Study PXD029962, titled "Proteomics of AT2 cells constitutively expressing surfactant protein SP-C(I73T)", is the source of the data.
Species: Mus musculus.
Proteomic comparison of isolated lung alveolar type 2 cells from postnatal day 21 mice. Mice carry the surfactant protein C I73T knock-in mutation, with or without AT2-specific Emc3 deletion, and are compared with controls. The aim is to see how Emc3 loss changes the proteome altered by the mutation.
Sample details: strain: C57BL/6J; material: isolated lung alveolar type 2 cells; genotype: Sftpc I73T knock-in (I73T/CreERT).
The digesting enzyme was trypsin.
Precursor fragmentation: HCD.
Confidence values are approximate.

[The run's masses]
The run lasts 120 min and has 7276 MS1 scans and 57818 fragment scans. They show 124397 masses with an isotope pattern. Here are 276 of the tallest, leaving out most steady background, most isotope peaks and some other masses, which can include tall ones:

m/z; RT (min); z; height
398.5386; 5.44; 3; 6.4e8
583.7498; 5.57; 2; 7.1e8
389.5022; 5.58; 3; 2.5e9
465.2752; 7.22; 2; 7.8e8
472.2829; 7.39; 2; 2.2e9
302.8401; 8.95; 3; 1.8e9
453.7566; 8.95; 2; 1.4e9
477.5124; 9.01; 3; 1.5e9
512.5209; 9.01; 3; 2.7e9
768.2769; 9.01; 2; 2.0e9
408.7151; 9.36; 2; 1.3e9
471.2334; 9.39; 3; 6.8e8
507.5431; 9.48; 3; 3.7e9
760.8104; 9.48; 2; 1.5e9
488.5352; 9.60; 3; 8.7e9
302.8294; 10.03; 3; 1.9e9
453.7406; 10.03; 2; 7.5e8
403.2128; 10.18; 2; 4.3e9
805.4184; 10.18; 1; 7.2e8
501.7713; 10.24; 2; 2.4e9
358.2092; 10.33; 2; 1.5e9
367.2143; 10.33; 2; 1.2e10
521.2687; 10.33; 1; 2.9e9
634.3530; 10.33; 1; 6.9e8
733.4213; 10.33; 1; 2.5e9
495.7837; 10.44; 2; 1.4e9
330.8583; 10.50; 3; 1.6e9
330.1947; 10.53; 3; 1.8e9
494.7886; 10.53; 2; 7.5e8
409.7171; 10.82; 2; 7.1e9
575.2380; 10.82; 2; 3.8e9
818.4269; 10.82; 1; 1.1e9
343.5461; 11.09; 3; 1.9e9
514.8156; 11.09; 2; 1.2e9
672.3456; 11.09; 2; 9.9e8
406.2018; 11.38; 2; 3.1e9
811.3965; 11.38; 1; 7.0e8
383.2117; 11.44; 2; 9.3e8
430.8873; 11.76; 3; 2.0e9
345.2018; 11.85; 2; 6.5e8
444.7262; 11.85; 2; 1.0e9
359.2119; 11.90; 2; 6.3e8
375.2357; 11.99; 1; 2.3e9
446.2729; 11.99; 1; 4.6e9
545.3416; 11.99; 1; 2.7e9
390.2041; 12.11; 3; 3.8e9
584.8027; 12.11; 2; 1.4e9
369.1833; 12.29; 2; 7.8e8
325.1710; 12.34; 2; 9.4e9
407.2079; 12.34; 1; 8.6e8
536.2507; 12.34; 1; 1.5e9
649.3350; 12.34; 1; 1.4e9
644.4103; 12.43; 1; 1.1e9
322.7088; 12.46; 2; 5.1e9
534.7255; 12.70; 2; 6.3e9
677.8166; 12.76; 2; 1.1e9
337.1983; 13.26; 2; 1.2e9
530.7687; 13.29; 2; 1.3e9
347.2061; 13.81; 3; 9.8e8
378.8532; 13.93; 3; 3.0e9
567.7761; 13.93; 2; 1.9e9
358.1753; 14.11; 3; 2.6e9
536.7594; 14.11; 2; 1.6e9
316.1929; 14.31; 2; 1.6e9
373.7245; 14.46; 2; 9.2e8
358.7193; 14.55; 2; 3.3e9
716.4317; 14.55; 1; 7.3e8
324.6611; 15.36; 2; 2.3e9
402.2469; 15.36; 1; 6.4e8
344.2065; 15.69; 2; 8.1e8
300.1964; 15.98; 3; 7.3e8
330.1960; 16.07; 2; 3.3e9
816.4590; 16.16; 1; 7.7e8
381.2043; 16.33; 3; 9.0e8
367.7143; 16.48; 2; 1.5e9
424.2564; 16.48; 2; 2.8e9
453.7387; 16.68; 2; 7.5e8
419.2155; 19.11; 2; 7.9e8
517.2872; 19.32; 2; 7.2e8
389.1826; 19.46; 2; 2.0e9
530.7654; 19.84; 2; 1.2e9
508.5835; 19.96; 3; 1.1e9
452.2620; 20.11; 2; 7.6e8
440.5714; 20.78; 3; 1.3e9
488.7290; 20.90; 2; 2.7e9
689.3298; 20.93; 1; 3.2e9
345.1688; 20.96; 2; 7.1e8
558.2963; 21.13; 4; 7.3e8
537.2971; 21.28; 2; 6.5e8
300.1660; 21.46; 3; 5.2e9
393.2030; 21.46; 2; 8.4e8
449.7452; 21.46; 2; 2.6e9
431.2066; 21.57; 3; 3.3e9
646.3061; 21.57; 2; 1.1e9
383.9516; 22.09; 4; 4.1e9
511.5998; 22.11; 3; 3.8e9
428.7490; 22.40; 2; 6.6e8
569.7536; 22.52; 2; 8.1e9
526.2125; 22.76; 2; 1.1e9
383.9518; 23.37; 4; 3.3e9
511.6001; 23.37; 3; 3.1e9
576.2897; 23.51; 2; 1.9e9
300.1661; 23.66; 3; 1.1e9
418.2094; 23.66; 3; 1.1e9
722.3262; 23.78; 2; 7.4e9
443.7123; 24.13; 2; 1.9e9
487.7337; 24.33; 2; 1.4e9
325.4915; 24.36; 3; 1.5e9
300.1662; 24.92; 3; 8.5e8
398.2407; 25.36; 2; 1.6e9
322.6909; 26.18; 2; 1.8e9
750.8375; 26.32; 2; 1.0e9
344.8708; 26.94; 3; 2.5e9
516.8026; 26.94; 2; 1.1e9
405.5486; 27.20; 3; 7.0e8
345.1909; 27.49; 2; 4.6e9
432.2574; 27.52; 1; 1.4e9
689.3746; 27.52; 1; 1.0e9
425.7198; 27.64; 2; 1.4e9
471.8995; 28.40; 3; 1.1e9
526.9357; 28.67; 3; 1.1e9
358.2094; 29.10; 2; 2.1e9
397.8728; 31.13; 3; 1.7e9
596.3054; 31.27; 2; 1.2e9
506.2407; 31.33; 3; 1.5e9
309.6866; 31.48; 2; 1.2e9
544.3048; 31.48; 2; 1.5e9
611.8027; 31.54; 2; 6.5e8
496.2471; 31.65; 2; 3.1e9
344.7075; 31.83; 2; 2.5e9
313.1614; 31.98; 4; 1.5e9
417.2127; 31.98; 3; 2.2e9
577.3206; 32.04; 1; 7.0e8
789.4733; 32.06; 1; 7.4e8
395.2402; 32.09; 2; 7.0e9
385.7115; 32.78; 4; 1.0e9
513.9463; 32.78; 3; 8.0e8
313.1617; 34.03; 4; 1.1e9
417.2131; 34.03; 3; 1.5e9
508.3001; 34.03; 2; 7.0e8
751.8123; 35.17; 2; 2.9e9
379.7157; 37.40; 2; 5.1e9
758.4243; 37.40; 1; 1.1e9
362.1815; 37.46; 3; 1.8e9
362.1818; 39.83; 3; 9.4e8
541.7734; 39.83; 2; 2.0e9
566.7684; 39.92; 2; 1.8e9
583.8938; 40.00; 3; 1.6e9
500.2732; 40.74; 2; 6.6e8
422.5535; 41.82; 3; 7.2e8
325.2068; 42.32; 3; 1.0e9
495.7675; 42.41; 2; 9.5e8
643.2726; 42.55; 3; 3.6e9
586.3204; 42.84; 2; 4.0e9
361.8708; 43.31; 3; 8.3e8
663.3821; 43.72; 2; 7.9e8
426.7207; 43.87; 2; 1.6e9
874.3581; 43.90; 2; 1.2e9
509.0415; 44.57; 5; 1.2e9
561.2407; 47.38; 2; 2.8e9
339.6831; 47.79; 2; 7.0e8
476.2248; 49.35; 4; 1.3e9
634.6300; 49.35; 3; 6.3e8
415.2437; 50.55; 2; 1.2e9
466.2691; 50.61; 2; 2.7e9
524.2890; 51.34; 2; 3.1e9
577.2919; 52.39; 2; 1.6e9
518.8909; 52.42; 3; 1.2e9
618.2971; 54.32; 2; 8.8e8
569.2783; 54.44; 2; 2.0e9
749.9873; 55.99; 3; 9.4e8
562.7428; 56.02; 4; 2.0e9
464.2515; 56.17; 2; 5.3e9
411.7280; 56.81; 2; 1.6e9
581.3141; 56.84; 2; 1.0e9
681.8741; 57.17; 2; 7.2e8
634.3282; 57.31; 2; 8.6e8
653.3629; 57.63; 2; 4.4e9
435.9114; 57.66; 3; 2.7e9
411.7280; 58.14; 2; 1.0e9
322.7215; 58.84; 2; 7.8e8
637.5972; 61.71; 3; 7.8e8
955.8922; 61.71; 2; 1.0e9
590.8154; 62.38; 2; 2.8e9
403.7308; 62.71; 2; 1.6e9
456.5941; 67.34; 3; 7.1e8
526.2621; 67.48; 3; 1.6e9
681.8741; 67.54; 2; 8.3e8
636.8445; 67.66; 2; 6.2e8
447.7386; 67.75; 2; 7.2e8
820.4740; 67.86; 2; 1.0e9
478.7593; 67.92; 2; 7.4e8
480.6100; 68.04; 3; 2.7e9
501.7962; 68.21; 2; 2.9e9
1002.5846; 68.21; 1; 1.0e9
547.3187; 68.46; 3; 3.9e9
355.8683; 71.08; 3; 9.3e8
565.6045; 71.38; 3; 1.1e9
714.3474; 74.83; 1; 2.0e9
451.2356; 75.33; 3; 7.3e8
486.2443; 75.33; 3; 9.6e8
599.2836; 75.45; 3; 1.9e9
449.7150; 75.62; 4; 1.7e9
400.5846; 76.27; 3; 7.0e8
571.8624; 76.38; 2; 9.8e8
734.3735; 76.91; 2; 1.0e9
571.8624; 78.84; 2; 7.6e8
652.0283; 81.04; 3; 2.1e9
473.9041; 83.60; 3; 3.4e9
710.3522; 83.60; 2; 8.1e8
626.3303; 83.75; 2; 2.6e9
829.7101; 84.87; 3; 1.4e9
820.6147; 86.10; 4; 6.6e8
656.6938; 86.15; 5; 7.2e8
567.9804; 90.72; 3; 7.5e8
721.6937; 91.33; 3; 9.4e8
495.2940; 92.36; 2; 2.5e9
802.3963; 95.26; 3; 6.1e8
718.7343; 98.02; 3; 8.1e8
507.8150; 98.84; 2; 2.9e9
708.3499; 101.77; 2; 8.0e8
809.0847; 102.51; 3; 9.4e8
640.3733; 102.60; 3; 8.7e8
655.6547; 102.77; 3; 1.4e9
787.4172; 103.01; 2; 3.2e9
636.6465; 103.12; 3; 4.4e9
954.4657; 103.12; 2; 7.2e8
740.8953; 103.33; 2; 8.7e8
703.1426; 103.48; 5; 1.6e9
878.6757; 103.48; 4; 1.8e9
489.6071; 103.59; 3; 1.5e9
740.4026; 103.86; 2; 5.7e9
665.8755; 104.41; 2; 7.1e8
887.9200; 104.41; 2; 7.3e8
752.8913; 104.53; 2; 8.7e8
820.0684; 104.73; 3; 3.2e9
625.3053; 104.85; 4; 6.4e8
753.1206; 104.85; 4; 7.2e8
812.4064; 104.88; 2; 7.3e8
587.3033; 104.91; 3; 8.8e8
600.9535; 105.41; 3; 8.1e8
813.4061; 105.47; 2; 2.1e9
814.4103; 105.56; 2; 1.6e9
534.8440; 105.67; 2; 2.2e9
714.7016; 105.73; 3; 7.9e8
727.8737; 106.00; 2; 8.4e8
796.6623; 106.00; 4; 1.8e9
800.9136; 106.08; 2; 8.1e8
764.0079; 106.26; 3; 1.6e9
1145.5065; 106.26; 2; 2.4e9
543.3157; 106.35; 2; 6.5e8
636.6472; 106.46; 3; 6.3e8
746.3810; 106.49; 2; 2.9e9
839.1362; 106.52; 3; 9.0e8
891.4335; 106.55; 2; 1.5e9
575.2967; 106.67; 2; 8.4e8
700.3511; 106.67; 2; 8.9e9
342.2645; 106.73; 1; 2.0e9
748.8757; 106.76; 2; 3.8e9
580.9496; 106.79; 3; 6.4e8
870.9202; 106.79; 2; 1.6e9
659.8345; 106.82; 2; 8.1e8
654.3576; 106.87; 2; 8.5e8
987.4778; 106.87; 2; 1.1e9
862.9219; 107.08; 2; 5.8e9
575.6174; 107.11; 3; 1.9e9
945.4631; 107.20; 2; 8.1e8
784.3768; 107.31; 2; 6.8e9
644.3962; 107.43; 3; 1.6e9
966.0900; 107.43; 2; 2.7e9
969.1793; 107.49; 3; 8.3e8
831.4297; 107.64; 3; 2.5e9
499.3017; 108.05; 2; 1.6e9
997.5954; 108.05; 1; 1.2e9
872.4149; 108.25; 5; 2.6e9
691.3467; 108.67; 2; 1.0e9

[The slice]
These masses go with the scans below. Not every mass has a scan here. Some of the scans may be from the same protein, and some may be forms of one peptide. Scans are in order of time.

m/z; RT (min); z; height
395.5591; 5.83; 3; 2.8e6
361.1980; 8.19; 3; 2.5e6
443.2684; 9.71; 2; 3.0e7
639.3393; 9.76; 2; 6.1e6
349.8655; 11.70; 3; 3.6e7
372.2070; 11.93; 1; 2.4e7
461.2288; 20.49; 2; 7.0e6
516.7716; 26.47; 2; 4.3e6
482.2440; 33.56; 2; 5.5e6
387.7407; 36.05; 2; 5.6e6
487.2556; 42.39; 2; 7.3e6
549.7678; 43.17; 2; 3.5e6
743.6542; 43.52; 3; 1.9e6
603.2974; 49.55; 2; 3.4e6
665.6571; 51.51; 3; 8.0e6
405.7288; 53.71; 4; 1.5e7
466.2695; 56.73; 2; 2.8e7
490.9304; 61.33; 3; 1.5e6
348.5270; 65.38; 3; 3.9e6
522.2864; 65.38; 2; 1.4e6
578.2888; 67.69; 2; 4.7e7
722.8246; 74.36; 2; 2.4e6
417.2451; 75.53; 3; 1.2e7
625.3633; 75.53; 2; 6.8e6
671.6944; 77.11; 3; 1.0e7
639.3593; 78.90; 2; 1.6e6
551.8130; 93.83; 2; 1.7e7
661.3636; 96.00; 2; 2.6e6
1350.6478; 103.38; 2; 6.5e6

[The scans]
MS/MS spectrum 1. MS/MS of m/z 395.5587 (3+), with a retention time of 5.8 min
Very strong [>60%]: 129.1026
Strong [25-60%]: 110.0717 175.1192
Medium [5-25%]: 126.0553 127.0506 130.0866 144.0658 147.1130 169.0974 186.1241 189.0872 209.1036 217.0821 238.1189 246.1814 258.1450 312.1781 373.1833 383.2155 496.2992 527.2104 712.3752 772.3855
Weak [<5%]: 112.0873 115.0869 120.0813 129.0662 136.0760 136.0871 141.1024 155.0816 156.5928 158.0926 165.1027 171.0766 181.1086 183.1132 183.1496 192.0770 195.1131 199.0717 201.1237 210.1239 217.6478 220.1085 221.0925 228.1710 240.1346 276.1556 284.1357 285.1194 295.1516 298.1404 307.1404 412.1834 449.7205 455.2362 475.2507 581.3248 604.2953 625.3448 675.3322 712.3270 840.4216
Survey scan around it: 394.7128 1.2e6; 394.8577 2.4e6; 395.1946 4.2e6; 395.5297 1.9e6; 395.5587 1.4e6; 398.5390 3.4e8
Annotation:
m/z 147.1130: y1
m/z 246.1814: y2
m/z 181.1086: y3^2
m/z 475.2507: y4
m/z 604.2953: y5
m/z 675.3322: y6
m/z 772.3855: y7
m/z 228.1710: b2
m/z 129.1026: y1-H2O
m/z 130.0866: y1-NH3
Peptide: VKGKPAENDVK
Reliability: 99%
Protein: Ubiquitin-like domain-containing CTD phosphatase 1 (Ublcp1, Q8BGR9)

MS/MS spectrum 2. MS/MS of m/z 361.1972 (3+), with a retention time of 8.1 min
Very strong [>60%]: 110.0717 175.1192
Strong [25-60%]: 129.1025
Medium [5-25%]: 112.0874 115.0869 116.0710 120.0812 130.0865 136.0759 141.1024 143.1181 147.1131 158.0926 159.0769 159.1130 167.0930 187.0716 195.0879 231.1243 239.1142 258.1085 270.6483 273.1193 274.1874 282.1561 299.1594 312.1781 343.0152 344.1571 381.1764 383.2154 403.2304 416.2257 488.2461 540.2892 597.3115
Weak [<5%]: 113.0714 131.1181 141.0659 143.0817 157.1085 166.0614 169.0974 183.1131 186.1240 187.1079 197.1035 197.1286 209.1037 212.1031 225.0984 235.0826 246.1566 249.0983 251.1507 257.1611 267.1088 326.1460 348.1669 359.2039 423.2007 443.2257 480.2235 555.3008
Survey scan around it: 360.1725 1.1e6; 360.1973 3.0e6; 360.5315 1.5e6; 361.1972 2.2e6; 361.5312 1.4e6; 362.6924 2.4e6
Annotation:
m/z 175.1192: y1
m/z 274.1874: y2
m/z 403.2304: y3
m/z 540.2892: y4
m/z 270.6483: y4^2
m/z 443.2257: b4
m/z 157.1085: y1-H2O
m/z 158.0926: y1-NH3
m/z 257.1611: y2-NH3
m/z 183.1131: b2-NH3
m/z 115.0869: int. AA-CO
m/z 143.0817: int. AA
m/z 239.1142: int. HE-CO
m/z 249.0983: int. HE-H2O
m/z 267.1088: int. HE
m/z 480.2235: int. AD(cam)VH
m/z 110.0717: imm. H
m/z 112.0874: imm. R-NH3
Peptide: KAAD(cam)VHEVR
Reliability: 30%
Next best: K(cam)AADVHEVR (prob. 25%); KAADVH(cam)EVR (prob. 15%)
Protein: Pyruvate kinase PKM (Pkm, P52480), if the peptide is right

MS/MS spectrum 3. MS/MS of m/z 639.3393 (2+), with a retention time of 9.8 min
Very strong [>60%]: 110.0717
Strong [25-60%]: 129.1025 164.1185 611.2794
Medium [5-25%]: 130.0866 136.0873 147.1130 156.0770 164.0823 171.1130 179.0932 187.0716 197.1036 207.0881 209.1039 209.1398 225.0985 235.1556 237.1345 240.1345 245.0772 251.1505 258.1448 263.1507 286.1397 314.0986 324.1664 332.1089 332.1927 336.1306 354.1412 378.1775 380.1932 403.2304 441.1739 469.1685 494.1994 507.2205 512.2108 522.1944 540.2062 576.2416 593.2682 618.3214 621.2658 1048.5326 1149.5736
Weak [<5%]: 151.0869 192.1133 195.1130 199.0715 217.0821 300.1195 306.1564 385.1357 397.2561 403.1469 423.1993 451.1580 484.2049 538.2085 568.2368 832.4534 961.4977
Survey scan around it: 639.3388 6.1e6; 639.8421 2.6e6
Annotation:
m/z 147.1130: y1
m/z 332.1927: y3
m/z 403.2304: y4
m/z 618.3214: y6
m/z 832.4534: y8
m/z 961.4977: y9
m/z 1048.5326: y10
m/z 1149.5736: y11
m/z 129.1025: y1-H2O
m/z 130.0866: y1-NH3
m/z 258.1448: y2-NH3
Peptide: KTSETLSQAGQK
Reliability: 90%
Protein: Tumor protein D52 (Tpd52, Q62393)

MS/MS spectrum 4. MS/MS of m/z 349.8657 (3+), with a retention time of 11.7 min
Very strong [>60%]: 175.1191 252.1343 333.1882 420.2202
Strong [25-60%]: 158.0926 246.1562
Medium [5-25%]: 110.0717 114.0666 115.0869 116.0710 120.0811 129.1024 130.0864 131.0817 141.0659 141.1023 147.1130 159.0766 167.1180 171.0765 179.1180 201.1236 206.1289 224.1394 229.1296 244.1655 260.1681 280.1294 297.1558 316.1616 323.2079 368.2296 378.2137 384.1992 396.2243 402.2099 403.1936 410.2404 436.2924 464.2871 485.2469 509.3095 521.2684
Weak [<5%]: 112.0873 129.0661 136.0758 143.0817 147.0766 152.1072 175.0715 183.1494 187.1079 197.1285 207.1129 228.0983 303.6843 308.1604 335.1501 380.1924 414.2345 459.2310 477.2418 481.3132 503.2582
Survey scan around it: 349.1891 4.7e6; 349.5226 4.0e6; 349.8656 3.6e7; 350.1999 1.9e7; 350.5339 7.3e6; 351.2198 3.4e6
Annotation:
m/z 147.1130: y1
m/z 159.0766: b2
m/z 158.0926: b3^2
m/z 402.2099: b4
m/z 503.2582: b5
m/z 252.1343: b5^2
m/z 129.1024: y1-H2O
m/z 130.0864: y1-NH3
m/z 201.1236: y2-NH3
m/z 141.0659: b2-H2O
m/z 384.1992: b4-H2O
m/z 485.2469: b5-H2O
m/z 131.0817: a2
m/z 112.0873: imm. R-NH3
Peptide: ASRSTVDLAK
Reliability: 90%
Protein: Zinc finger protein 330 (Znf330, Q922H9)

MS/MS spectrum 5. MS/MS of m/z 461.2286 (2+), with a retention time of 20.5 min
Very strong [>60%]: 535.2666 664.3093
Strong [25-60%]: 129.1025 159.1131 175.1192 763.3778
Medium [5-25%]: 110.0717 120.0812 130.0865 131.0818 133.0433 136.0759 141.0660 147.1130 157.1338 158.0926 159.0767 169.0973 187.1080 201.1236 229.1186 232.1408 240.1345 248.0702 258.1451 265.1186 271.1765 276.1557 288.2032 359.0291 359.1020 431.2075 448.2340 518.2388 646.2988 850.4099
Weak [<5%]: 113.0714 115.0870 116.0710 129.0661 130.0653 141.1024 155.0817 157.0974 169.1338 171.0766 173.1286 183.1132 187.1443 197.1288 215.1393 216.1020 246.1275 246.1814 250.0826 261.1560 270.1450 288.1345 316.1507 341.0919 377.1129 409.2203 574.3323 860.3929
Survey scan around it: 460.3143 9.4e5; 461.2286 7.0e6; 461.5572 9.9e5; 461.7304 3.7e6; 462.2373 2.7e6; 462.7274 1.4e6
Annotation:
m/z 175.1192: y1
m/z 288.2032: y2
m/z 448.2340: y3
m/z 535.2666: y4
m/z 664.3093: y5
m/z 763.3778: y6
m/z 850.4099: y7
m/z 159.0767: b2
m/z 258.1451: b3
m/z 158.0926: y1-NH3
m/z 271.1765: y2-NH3
m/z 431.2075: y3-NH3
m/z 518.2388: y4-NH3
m/z 646.2988: y5-H2O
m/z 141.0660: b2-H2O
m/z 240.1345: b3-H2O
m/z 131.0818: a2
m/z 159.1131: int. SV-CO
m/z 169.0973: int. SV-H2O
m/z 187.1080: int. SV
m/z 201.1236: int. VE-CO
m/z 229.1186: int. VE
m/z 248.0702: int. SC(cam)
m/z 316.1507: int. SVE
m/z 359.1020: int. ESC(cam)-H2O
m/z 377.1129: int. ESC(cam)
m/z 133.0433: imm. C(cam)
Peptide: ASVESC(cam)IR
Reliability: 99%
Protein: Inositol 1,4,5-trisphosphate-gated calcium channel ITPR1 (Itpr1, P11881) (or a close relative)

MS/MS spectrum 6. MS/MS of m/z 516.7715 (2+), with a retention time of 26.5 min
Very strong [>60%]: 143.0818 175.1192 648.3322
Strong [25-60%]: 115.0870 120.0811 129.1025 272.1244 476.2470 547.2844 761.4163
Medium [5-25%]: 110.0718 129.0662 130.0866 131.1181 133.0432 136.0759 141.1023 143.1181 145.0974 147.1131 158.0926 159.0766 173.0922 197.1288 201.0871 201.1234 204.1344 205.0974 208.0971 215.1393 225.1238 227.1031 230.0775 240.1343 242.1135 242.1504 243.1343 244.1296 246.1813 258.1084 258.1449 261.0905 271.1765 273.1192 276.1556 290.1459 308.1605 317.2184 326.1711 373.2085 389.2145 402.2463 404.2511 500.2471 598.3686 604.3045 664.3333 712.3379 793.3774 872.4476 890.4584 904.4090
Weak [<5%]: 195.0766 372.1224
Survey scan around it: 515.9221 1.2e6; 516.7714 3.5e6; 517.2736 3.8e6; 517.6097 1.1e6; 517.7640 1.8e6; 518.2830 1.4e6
Annotation:
m/z 175.1192: y1
m/z 290.1459: y2
m/z 389.2145: y3
m/z 476.2470: y4
m/z 547.2844: y5
m/z 648.3322: y6
m/z 761.4163: y7
m/z 890.4584: y8
m/z 143.0818: b2
m/z 272.1244: b3
m/z 158.0926: y1-NH3
m/z 273.1192: y2-NH3
m/z 872.4476: y8-H2O
m/z 115.0870: a2
m/z 244.1296: a3
m/z 145.0974: int. TA-CO
m/z 159.0766: int. AS
m/z 173.0922: int. TA
m/z 197.1288: int. IT-H2O
m/z 201.0871: int. AE
m/z 215.1393: int. IT
m/z 225.1238: int. EI-H2O
m/z 240.1343: int. ASV-H2O
m/z 243.1343: int. EI
m/z 258.1449: int. ASV
m/z 373.2085: int. ITAS
Peptide: AAEITASVDR
Reliability: 99%
Protein: Tetraspanin-11 (Tspan11, Q9D1D1)

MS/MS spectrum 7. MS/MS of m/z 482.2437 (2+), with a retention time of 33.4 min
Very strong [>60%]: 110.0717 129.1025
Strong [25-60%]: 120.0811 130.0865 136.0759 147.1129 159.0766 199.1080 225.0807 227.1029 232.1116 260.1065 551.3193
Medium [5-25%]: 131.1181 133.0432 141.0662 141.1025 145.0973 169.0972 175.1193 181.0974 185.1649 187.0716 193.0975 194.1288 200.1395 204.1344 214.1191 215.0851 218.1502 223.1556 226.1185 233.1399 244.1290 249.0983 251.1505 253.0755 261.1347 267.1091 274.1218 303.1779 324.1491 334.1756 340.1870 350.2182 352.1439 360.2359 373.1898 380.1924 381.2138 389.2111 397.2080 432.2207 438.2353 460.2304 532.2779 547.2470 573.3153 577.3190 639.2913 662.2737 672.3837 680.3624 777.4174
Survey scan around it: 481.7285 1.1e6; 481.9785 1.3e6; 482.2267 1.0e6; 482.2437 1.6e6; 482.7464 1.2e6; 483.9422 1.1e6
Annotation:
m/z 147.1129: y1
m/z 218.1502: y2
m/z 381.2138: y3
m/z 438.2353: y4
m/z 551.3193: y5
m/z 680.3624: y6
m/z 777.4174: y7
m/z 389.2111: y7^2
m/z 187.0716: b2
m/z 129.1025: y1-H2O
m/z 130.0865: y1-NH3
m/z 200.1395: y2-H2O
m/z 159.0766: a2
m/z 334.1756: int. LGY
m/z 340.1870: int. PEL
m/z 397.2080: int. PELG
m/z 136.0759: imm. Y
Peptide: DAPELGYAK
Reliability: 99%
Protein: Nuclear protein localization protein 4 homolog (Nploc4, P60670)

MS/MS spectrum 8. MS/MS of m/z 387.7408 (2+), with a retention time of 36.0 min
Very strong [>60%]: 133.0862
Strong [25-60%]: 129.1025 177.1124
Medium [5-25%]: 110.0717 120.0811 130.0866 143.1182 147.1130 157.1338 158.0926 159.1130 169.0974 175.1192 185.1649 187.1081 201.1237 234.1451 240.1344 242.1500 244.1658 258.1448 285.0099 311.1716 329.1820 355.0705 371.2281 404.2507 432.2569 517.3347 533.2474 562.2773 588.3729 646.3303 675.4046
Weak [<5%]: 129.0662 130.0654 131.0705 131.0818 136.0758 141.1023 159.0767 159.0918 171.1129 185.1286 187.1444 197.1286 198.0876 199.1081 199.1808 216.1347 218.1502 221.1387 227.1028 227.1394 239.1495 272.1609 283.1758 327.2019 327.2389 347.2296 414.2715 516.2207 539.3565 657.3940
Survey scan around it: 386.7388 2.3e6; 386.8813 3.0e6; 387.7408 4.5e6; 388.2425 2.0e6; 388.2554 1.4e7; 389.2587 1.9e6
Annotation:
m/z 147.1130: y1
m/z 234.1451: y2
m/z 347.2296: y3
m/z 404.2507: y4
m/z 517.3347: y5
m/z 588.3729: y6
m/z 675.4046: y7
m/z 187.1081: b2
m/z 258.1448: b3
m/z 371.2281: b4
m/z 129.1025: y1-H2O
m/z 130.0866: y1-NH3
m/z 216.1347: y2-H2O
m/z 657.3940: y7-H2O
m/z 169.0974: b2-H2O
m/z 240.1344: b3-H2O
m/z 159.1130: a2
m/z 242.1500: int. ALG
m/z 272.1609: int. SAL
m/z 329.1820: int. SALG
Peptide: VSALGLSK
Reliability: 99%
Protein: Inactive tyrosine-protein kinase 7 (Ptk7, Q8BKG3)

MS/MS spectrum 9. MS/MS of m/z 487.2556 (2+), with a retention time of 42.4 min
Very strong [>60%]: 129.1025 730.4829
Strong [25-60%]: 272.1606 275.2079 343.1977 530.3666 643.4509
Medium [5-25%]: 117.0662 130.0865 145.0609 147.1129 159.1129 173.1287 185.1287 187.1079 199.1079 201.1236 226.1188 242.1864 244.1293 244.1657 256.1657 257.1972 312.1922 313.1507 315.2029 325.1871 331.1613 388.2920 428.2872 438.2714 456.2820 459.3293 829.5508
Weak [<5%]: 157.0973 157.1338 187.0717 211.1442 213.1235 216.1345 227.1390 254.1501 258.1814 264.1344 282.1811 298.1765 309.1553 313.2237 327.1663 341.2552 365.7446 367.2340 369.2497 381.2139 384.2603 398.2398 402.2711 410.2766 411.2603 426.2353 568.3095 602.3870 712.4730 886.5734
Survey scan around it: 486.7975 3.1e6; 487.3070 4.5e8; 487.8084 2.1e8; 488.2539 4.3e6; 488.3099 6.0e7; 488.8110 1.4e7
Annotation: none made
Peptide: unknown

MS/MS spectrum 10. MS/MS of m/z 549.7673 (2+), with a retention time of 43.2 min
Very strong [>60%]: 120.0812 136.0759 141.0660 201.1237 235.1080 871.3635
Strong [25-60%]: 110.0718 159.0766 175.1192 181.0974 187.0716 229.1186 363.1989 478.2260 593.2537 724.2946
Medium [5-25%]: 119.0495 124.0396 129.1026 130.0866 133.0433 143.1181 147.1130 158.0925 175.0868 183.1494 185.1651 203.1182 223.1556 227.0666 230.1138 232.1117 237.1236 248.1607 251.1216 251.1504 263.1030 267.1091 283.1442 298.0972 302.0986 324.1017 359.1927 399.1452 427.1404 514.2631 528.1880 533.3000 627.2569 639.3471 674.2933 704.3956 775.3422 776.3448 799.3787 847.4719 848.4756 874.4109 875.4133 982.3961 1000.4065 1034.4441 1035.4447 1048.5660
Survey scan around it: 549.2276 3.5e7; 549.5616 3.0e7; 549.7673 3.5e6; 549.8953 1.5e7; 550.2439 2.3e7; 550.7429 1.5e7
Annotation:
m/z 175.1192: y1
m/z 639.3471: y5
m/z 799.3787: y6
m/z 158.0925: y1-NH3
m/z 143.1181: a2
m/z 133.0433: imm. C(cam)
m/z 136.0759: imm. Y
Peptide: GLEC(cam)STLYR
Reliability: 90%
Protein: Phosphatidylinositol 3-kinase regulatory subunit alpha (Pik3r1, P26450)
Apparently also in the isolation window: GEDFYC(cam)VTC(cam)HETK (3+), giving y1 147.1130, b2 187.0716, y2 248.1607, b3 302.0986, y4 514.2631, y5 674.2933, y6 775.3422, y7 874.4109, y8 1034.4441

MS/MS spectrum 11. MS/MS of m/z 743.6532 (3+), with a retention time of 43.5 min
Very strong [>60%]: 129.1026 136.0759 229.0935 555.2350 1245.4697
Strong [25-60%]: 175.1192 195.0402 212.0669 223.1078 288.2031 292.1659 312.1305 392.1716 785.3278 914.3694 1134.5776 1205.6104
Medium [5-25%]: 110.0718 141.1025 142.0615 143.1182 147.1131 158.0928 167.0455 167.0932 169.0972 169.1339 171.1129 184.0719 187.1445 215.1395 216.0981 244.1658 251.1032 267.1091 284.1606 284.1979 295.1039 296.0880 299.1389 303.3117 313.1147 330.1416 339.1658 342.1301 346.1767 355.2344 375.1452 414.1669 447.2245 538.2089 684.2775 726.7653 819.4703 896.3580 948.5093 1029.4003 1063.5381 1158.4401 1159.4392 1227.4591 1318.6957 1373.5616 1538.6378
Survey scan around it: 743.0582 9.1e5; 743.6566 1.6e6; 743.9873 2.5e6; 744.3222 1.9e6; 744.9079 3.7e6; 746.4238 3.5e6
Annotation:
m/z 175.1192: y1
m/z 392.1716: y3
m/z 555.2350: y4
m/z 684.2775: y5
m/z 785.3278: y6
m/z 914.3694: y7
m/z 1029.4003: y8
m/z 1158.4401: y9
m/z 1245.4697: y10
m/z 1373.5616: y11
m/z 229.0935: b2
m/z 330.1416: b3
m/z 158.0928: y1-NH3
m/z 375.1452: y3-NH3
m/z 538.2089: y4-NH3
m/z 896.3580: y7-H2O
m/z 1227.4591: y10-H2O
m/z 212.0669: b2-NH3
m/z 312.1305: b3-H2O
m/z 313.1147: b3-NH3
m/z 187.1445: int. TL-CO
m/z 215.1395: int. TL
m/z 216.0981: int. NT
m/z 223.1078: int. SY-CO
m/z 251.1032: int. SY
m/z 292.1659: int. YK
m/z 414.1669: int. SYY
m/z 136.0759: imm. Y
m/z 1159.4392: y9 M+1
Peptide: NNTLSYYKSEDETEYGC(cam)R
Reliability: 99%
Protein: Ceramide transfer protein (Cert1, Q9EQG9)

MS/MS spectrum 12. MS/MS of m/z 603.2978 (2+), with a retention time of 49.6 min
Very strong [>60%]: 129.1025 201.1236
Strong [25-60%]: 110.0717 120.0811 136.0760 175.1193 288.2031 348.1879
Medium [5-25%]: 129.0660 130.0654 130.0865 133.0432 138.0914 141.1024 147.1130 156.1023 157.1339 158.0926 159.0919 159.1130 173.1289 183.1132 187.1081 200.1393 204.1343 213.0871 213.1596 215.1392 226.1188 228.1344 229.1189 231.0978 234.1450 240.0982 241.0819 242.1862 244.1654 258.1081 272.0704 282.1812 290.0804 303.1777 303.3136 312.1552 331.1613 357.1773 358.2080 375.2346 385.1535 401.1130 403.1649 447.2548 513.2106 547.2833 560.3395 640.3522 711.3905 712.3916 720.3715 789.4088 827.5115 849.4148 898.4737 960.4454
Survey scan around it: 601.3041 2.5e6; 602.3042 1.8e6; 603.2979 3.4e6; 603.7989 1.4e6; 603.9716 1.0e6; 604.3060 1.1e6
Annotation:
m/z 147.1130: y1
m/z 234.1450: y2
m/z 348.1879: y3
m/z 447.2548: y4
m/z 560.3395: y5
m/z 720.3715: y6
m/z 849.4148: y7
m/z 229.1189: b2
m/z 357.1773: b3
m/z 129.1025: y1-H2O
m/z 130.0865: y1-NH3
m/z 331.1613: y3-NH3
m/z 960.4454: y8-NH3
m/z 201.1236: a2
m/z 385.1535: int. EC(cam)L-H2O
m/z 403.1649: int. EC(cam)L
m/z 133.0432: imm. C(cam)
Peptide: DLQEC(cam)LVNSK
Reliability: 99%
Protein: A-kinase anchor protein 9 (Akap9, Q70FJ1)

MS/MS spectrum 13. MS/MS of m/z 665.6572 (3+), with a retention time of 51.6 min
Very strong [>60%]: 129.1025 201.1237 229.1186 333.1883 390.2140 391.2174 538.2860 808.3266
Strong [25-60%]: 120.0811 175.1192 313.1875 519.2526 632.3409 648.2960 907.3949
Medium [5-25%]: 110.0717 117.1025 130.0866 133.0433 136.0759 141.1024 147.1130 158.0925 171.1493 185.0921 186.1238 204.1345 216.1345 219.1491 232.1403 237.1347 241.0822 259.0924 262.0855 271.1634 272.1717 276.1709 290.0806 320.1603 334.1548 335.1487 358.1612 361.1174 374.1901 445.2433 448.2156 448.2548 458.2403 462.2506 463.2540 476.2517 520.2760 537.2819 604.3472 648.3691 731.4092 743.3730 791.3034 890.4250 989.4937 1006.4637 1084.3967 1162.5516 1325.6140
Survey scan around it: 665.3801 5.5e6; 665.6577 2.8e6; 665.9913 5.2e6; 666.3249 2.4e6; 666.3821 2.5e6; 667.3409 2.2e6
Annotation:
m/z 175.1192: y1
m/z 232.1403: y2
m/z 333.1883: y3
m/z 448.2156: y4
m/z 519.2526: y5
m/z 648.2960: y6
m/z 808.3266: y7
m/z 907.3949: y8
m/z 1006.4637: y9
m/z 1162.5516: y11
m/z 1325.6140: y12
m/z 229.1186: b2
m/z 358.1612: b3
m/z 890.4250: b8
m/z 989.4937: b9
m/z 158.0925: y1-NH3
m/z 791.3034: y7-NH3
m/z 201.1237: a2
m/z 185.0921: int. PS
m/z 216.1345: int. SK
m/z 241.0822: int. EE-H2O
m/z 259.0924: int. EE
m/z 262.0855: int. C(cam)E-CO
m/z 290.0806: int. C(cam)E
m/z 313.1875: int. PSK
m/z 320.1603: int. YGV
m/z 361.1174: int. C(cam)EA
m/z 448.2548: int. KYGV
m/z 458.2403: int. VVVC(cam)
m/z 476.2517: int. PSKY
m/z 632.3409: int. PSKYGV
m/z 133.0433: imm. C(cam)
m/z 136.0759: imm. Y
Peptide: VEEPSKYGVVVC(cam)EADTGR
Reliability: 99%
Protein: Mannose-1-phosphate guanylyltransferase catalytic subunit beta (Gmppb, Q8BTZ7)

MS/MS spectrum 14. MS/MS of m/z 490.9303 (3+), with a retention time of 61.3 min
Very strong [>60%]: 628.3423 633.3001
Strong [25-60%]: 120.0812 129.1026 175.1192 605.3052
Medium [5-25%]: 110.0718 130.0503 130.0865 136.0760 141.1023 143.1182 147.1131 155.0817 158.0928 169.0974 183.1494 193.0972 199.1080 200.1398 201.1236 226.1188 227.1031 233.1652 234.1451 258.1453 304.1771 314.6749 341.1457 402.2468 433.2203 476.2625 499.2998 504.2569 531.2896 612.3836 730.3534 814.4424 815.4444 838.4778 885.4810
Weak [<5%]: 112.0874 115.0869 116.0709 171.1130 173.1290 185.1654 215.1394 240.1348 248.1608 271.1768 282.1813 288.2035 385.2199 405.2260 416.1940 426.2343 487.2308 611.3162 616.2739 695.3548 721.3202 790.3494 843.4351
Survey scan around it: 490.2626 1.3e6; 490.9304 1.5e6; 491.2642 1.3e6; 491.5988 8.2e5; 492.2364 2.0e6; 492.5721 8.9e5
Annotation:
m/z 175.1192: y1
m/z 288.2035: y2
m/z 402.2468: y3
m/z 531.2896: y4
m/z 628.3423: y5
m/z 314.6749: y5^2
m/z 838.4778: y7
m/z 304.1771: b2
m/z 433.2203: b3
m/z 504.2569: b4
m/z 633.3001: b5
m/z 730.3534: b6
m/z 843.4351: b7
m/z 158.0928: y1-NH3
m/z 271.1768: y2-NH3
m/z 385.2199: y3-NH3
m/z 611.3162: y5-NH3
m/z 416.1940: b3-NH3
m/z 487.2308: b4-NH3
m/z 616.2739: b5-NH3
m/z 405.2260: a3
m/z 476.2625: a4
m/z 605.3052: a5
m/z 815.4444: a7
m/z 199.1080: int. EP-CO
m/z 227.1031: int. EP
m/z 341.1457: int. PEN
m/z 112.0874: imm. R-NH3
m/z 120.0812: imm. F
Peptide: RFEAEPLPENIR
Reliability: 99%
Protein: Phosphatidylinositol 4-kinase type 2-beta (Pi4k2b, Q8CBQ5)

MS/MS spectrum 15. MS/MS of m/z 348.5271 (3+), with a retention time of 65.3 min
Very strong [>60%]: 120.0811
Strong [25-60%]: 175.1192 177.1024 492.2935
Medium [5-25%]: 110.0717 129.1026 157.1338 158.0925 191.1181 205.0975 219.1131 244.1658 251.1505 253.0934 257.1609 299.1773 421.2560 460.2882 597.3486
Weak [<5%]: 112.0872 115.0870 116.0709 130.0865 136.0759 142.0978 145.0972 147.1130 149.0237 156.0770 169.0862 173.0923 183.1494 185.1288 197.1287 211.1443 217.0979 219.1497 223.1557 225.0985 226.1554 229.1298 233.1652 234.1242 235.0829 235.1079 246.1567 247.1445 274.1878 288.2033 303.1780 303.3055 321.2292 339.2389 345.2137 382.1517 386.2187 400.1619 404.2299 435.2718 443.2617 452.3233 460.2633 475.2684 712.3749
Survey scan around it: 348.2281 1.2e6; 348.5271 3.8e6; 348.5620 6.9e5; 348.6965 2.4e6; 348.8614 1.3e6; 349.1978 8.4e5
Annotation:
m/z 175.1192: y1
m/z 246.1567: y2
m/z 460.2882: y4
m/z 597.3486: y5
m/z 299.1773: y5^2
m/z 712.3749: y6
m/z 185.1288: b2
m/z 158.0925: y1-NH3
m/z 229.1298: y2-NH3
m/z 443.2617: y4-NH3
m/z 157.1338: a2
m/z 145.0972: int. TA-CO
m/z 173.0923: int. TA
m/z 223.1557: int. HL-CO
m/z 225.0985: int. DH-CO
m/z 251.1505: int. HL
m/z 253.0934: int. DH
m/z 400.1619: int. FDH
m/z 110.0717: imm. H
m/z 112.0872: imm. R-NH3
m/z 120.0811: imm. F
Peptide: ALFDHLTAR
Reliability: 99%
Protein: Lysophospholipase D GDPD1 (Gdpd1, Q9CRY7)

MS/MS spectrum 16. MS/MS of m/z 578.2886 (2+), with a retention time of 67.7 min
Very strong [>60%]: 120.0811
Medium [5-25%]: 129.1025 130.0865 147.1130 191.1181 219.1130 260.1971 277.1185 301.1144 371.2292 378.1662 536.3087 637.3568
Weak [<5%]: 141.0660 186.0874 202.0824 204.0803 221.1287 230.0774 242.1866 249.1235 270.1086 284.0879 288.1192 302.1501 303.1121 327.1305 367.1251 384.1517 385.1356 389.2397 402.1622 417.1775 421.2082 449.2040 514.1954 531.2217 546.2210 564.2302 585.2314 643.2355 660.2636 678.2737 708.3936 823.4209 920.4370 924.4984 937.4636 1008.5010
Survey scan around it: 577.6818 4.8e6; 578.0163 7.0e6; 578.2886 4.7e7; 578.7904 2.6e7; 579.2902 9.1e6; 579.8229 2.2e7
Annotation:
m/z 924.4984: y8
m/z 303.1121: b3
m/z 204.0803: a2
Peptide: C(cam)AAMLIYGTR
Reliability: 60%
Protein: Cleavage and polyadenylation specificity factor subunit 1 (Cpsf1, Q9EPU4), if the peptide is right

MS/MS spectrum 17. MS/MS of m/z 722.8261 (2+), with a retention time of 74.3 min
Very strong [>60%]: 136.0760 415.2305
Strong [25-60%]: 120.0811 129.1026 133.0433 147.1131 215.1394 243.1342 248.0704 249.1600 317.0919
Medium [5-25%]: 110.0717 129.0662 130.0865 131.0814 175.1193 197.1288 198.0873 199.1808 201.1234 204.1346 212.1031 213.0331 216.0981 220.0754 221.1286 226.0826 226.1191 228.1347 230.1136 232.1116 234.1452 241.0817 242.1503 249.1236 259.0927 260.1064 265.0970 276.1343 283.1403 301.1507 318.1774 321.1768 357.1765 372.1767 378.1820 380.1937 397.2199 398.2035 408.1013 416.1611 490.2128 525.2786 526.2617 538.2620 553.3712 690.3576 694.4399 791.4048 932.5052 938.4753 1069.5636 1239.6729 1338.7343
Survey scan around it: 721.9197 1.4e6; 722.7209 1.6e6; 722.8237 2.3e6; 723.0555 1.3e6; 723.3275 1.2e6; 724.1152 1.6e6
Annotation:
m/z 147.1131: y1
m/z 204.1346: y2
m/z 318.1774: y3
m/z 415.2305: y4
m/z 690.3576: y6
m/z 791.4048: y7
m/z 938.4753: y8
m/z 248.0704: b2
m/z 408.1013: b3
m/z 129.1026: y1-H2O
m/z 130.0865: y1-NH3
m/z 301.1507: y3-NH3
m/z 397.2199: y4-H2O
m/z 398.2035: y4-NH3
m/z 526.2617: y5-NH3
m/z 220.0754: a2
m/z 120.0811: imm. F
m/z 133.0433: imm. C(cam)
Peptide: SC(cam)C(cam)VFTFQPNGK
Reliability: 99%
Protein: Tripartite motif-containing protein 3 (Trim3, Q9R1R2)
Apparently also in the isolation window: IEELNTQVAVHSEQIQISK (3+), giving y2 234.1452, b2 243.1342, b3 372.1767, y8 932.5052, y9 1069.5636, y11 1239.6729, y12 1338.7343

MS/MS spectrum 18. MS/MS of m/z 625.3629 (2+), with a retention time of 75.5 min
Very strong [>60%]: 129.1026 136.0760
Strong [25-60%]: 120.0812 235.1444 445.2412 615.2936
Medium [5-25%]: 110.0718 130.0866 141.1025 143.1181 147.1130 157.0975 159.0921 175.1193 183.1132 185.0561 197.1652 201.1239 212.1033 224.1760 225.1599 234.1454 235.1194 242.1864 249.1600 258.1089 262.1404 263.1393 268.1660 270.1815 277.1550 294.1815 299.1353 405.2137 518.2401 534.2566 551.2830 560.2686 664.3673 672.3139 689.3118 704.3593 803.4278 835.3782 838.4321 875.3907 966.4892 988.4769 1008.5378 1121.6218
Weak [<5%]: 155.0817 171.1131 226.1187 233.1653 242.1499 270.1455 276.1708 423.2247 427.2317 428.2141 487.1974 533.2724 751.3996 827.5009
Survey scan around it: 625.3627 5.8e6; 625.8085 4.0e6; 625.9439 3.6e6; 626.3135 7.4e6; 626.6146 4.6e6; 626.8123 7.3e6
Annotation:
m/z 147.1130: y1
m/z 294.1815: y2
m/z 423.2247: y3
m/z 551.2830: y4
m/z 664.3673: y5
m/z 751.3996: y6
m/z 838.4321: y7
m/z 1008.5378: y9
m/z 1121.6218: y10
m/z 242.1864: b2
m/z 827.5009: b8
m/z 129.1026: y1-H2O
m/z 130.0866: y1-NH3
m/z 276.1708: y2-H2O
m/z 277.1550: y2-NH3
m/z 405.2137: y3-H2O
m/z 533.2724: y4-H2O
m/z 534.2566: y4-NH3
m/z 224.1760: b2-H2O
m/z 225.1599: b2-NH3
m/z 120.0812: imm. F
Peptide: KLGISSLQEFK
Reliability: 99%
Protein: Tumor protein D52 (Tpd52, Q62393)
Apparently also in the isolation window: GVLFYGPPGC(cam)GK (2+), giving b2 157.0975, b3 270.1815, y5 518.2401, y6 615.2936, y7 672.3139, y8 835.3782

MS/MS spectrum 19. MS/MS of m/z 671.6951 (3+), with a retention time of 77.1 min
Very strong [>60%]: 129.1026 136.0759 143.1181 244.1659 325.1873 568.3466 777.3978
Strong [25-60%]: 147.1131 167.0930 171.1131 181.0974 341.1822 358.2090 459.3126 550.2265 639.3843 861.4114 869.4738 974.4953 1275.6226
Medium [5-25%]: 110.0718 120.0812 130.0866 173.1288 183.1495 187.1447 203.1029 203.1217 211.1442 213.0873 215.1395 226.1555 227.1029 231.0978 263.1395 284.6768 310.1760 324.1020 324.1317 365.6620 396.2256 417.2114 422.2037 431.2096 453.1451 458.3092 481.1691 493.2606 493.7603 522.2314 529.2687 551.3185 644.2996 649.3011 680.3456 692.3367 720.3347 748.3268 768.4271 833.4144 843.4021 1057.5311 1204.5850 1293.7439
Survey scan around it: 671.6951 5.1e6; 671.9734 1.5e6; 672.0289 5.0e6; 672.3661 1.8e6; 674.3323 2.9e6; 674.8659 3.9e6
Annotation:
m/z 147.1131: y1
m/z 244.1659: y2
m/z 358.2090: y3
m/z 568.3466: y5
m/z 284.6768: y5^2
m/z 639.3843: y6
m/z 768.4271: y7
m/z 869.4738: y8
m/z 1293.7439: y12
m/z 171.1131: b2
m/z 720.3347: b6
m/z 129.1026: y1-H2O
m/z 130.0866: y1-NH3
m/z 226.1555: y2-H2O
m/z 341.1822: y3-NH3
m/z 551.3185: y5-NH3
m/z 143.1181: a2
m/z 692.3367: a6
m/z 325.1873: int. PLN
m/z 396.2256: int. APLN
m/z 522.2314: int. EH(cam)PT
m/z 550.2265: int. PEEH(cam)
m/z 748.3268: int. PEEH(cam)PT
m/z 110.0718: imm. H
Peptide: VAPEEH(cam)PTLLTEAPLNPK
Reliability: 25%
Next best: (cam)-VAPEEHPTLLTEAPLNPK (prob. 15%); VAPE(cam)EHPTLLTEAPLNPK (prob. 5%)
Protein: Actin, alpha cardiac muscle 1 (Actc1, P68033) (or a close relative), if the peptide is right

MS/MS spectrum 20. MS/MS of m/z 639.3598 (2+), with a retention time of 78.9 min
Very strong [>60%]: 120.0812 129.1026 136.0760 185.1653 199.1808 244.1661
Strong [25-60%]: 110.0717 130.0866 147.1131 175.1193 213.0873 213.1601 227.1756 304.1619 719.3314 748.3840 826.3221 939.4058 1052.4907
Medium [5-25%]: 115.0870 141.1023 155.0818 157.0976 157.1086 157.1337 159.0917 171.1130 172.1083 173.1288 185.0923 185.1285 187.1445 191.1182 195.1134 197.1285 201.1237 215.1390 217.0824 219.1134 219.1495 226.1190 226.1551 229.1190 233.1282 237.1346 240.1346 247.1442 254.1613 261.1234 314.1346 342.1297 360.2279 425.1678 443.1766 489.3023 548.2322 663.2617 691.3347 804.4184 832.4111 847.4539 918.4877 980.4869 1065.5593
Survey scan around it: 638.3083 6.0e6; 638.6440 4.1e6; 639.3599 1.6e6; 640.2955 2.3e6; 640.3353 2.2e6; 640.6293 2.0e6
Annotation:
m/z 147.1131: y1
m/z 489.3023: y4
m/z 748.3840: y7
m/z 847.4539: y8
m/z 918.4877: y9
m/z 1065.5593: y10
m/z 213.1601: b2
m/z 360.2279: b3
m/z 129.1026: y1-H2O
m/z 130.0866: y1-NH3
m/z 185.1653: a2
m/z 120.0812: imm. F
Peptide: VIFAVGSDQTLK
Reliability: 99%
Protein: Cilia- and flagella-associated protein 57 (Cfap57, Q9D180)

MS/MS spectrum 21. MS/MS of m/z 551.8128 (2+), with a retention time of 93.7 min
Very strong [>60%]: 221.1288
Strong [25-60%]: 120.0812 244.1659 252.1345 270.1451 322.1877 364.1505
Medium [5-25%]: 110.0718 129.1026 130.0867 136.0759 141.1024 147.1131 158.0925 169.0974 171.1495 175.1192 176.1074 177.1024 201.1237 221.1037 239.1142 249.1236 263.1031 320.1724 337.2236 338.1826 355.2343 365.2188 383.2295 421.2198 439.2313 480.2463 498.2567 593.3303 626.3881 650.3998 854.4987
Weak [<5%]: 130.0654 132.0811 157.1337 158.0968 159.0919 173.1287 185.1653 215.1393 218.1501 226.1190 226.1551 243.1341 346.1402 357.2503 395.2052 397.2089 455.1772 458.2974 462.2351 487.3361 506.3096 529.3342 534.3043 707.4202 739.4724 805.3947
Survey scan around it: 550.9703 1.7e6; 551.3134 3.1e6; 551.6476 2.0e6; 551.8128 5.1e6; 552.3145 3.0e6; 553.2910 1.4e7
Annotation:
m/z 147.1131: y1
m/z 244.1659: y2
m/z 357.2503: y3
m/z 458.2974: y4
m/z 529.3342: y5
m/z 626.3881: y6
m/z 739.4724: y7
m/z 854.4987: y8
m/z 249.1236: b2
m/z 364.1505: b3
m/z 129.1026: y1-H2O
m/z 130.0867: y1-NH3
m/z 226.1551: y2-H2O
m/z 346.1402: b3-H2O
m/z 221.1288: a2
m/z 252.1345: int. PAT-H2O
m/z 270.1451: int. PAT
m/z 383.2295: int. LPAT
m/z 397.2089: int. DLPA
m/z 120.0812: imm. F
Peptide: TFDLPATIPK
Reliability: 99%
Protein: Intercellular adhesion molecule 1 (Icam1, P13597)

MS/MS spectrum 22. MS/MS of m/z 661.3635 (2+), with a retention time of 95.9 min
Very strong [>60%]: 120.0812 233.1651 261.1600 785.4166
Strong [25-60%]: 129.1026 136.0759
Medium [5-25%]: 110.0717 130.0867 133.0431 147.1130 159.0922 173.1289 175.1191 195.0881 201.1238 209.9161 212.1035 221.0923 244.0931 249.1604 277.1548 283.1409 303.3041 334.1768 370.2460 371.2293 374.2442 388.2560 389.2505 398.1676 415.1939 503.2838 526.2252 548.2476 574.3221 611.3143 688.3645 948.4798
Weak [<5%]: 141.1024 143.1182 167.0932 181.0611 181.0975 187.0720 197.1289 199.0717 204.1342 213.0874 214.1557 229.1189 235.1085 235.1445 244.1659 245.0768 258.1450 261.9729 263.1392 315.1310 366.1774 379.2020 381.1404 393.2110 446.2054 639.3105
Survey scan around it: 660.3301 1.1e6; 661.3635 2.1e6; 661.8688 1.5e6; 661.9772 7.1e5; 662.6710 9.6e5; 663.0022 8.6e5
Annotation:
m/z 147.1130: y1
m/z 388.2560: y3
m/z 503.2838: y4
m/z 574.3221: y5
m/z 688.3645: y6
m/z 785.4166: y7
m/z 393.2110: y7^2
m/z 948.4798: y8
m/z 261.1600: b2
m/z 374.2442: b3
m/z 129.1026: y1-H2O
m/z 130.0867: y1-NH3
m/z 370.2460: y3-H2O
m/z 371.2293: y3-NH3
m/z 233.1651: a2
m/z 187.0720: int. AD
m/z 212.1035: int. PN
m/z 244.0931: int. DQ
m/z 249.1604: int. LY-CO
m/z 277.1548: int. LY
m/z 283.1409: int. PNA
m/z 315.1310: int. ADQ
m/z 398.1676: int. PNAD
m/z 446.2054: int. YPNA
m/z 526.2252: int. PNADQ
m/z 639.3105: int. PNADQL
m/z 120.0812: imm. F
m/z 136.0759: imm. Y
Peptide: IFLYPNADQLK
Reliability: 99%
Protein: Mitochondrial intermediate peptidase (Mipep, A6H611)

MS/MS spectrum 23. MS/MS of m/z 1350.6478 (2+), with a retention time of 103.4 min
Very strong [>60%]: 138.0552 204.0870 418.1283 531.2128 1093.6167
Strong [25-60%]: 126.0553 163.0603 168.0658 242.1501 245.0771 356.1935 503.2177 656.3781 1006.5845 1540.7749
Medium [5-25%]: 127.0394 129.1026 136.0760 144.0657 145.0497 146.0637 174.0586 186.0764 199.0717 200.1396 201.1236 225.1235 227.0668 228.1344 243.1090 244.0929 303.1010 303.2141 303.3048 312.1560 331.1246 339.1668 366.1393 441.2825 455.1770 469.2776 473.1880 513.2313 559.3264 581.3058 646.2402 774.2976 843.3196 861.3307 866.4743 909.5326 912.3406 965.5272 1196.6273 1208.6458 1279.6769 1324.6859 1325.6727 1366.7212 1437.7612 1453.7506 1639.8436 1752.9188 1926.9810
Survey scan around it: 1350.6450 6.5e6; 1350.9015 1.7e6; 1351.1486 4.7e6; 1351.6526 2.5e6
Annotation:
m/z 559.3264: y5
m/z 656.3781: y6
m/z 909.5326: y8
m/z 1006.5845: y9
m/z 1093.6167: y10
m/z 1208.6458: y11
m/z 1279.6769: y12
m/z 1366.7212: y13
m/z 1453.7506: y14
m/z 1540.7749: y15
m/z 1639.8436: y16
m/z 1752.9188: y17
m/z 1926.9810: y19
m/z 174.0586: b1
m/z 303.1010: b2
m/z 418.1283: b3
m/z 531.2128: b4
m/z 646.2402: b5
m/z 774.2976: b6
m/z 861.3307: b7
m/z 129.1026: y1-H2O
m/z 843.3196: b7-H2O
m/z 146.0637: a1
m/z 503.2177: a4
m/z 201.1236: int. SL
m/z 227.0668: int. ED-H2O
m/z 244.0929: int. DQ
m/z 245.0771: int. ED
m/z 331.1246: int. DQS
m/z 473.1880: int. EDID
Peptide: (ac)-MEDIDQSSLVSSSADSPPRPPPAFK
Reliability: 99%
Protein: Reticulon-4 (Rtn4, Q99P72)

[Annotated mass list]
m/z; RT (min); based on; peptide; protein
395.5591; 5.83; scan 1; VKGKPAENDVK; Ublcp1
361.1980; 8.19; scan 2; KAAD(cam)VHEVR (only a guess); Pkm, if the peptide is right
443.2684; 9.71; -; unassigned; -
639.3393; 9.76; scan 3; KTSETLSQAGQK; Tpd52
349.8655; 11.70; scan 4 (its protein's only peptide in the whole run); ASRSTVDLAK; Znf330 (rests on one peptide)
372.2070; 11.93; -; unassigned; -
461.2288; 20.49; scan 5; ASVESC(cam)IR; Itpr1 (or a close relative)
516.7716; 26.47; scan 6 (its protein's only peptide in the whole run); AAEITASVDR; Tspan11 (rests on one peptide)
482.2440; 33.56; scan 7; DAPELGYAK; Nploc4
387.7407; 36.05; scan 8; VSALGLSK; Ptk7
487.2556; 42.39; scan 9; unassigned; -
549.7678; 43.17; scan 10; GLEC(cam)STLYR; Pik3r1
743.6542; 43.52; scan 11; NNTLSYYKSEDETEYGC(cam)R; Cert1
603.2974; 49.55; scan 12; DLQEC(cam)LVNSK; Akap9
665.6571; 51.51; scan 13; VEEPSKYGVVVC(cam)EADTGR; Gmppb
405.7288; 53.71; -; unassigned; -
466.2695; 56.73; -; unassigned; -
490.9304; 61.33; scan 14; RFEAEPLPENIR; Pi4k2b
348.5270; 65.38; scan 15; ALFDHLTAR; Gdpd1
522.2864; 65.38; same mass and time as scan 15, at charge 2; ALFDHLTAR; Gdpd1
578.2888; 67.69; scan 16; C(cam)AAMLIYGTR (uncertain); Cpsf1, if the peptide is right
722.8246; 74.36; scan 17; SC(cam)C(cam)VFTFQPNGK; Trim3
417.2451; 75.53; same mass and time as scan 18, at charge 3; KLGISSLQEFK; Tpd52
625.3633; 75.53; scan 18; KLGISSLQEFK; Tpd52
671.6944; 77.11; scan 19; VAPEEH(cam)PTLLTEAPLNPK (only a guess); Actc1 (or a close relative), if the peptide is right
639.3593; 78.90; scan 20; VIFAVGSDQTLK; Cfap57
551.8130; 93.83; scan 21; TFDLPATIPK; Icam1
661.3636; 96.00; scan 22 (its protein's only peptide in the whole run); IFLYPNADQLK; Mipep (rests on one peptide)
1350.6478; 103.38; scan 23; (ac)-MEDIDQSSLVSSSADSPPRPPPAFK; Rtn4

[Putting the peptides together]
- Scans 3 and 18: 2 peptides of Tumor protein D52 (Tpd52, Q62393). These scans cover residues 109-119 and 137-148 of its 224 residues.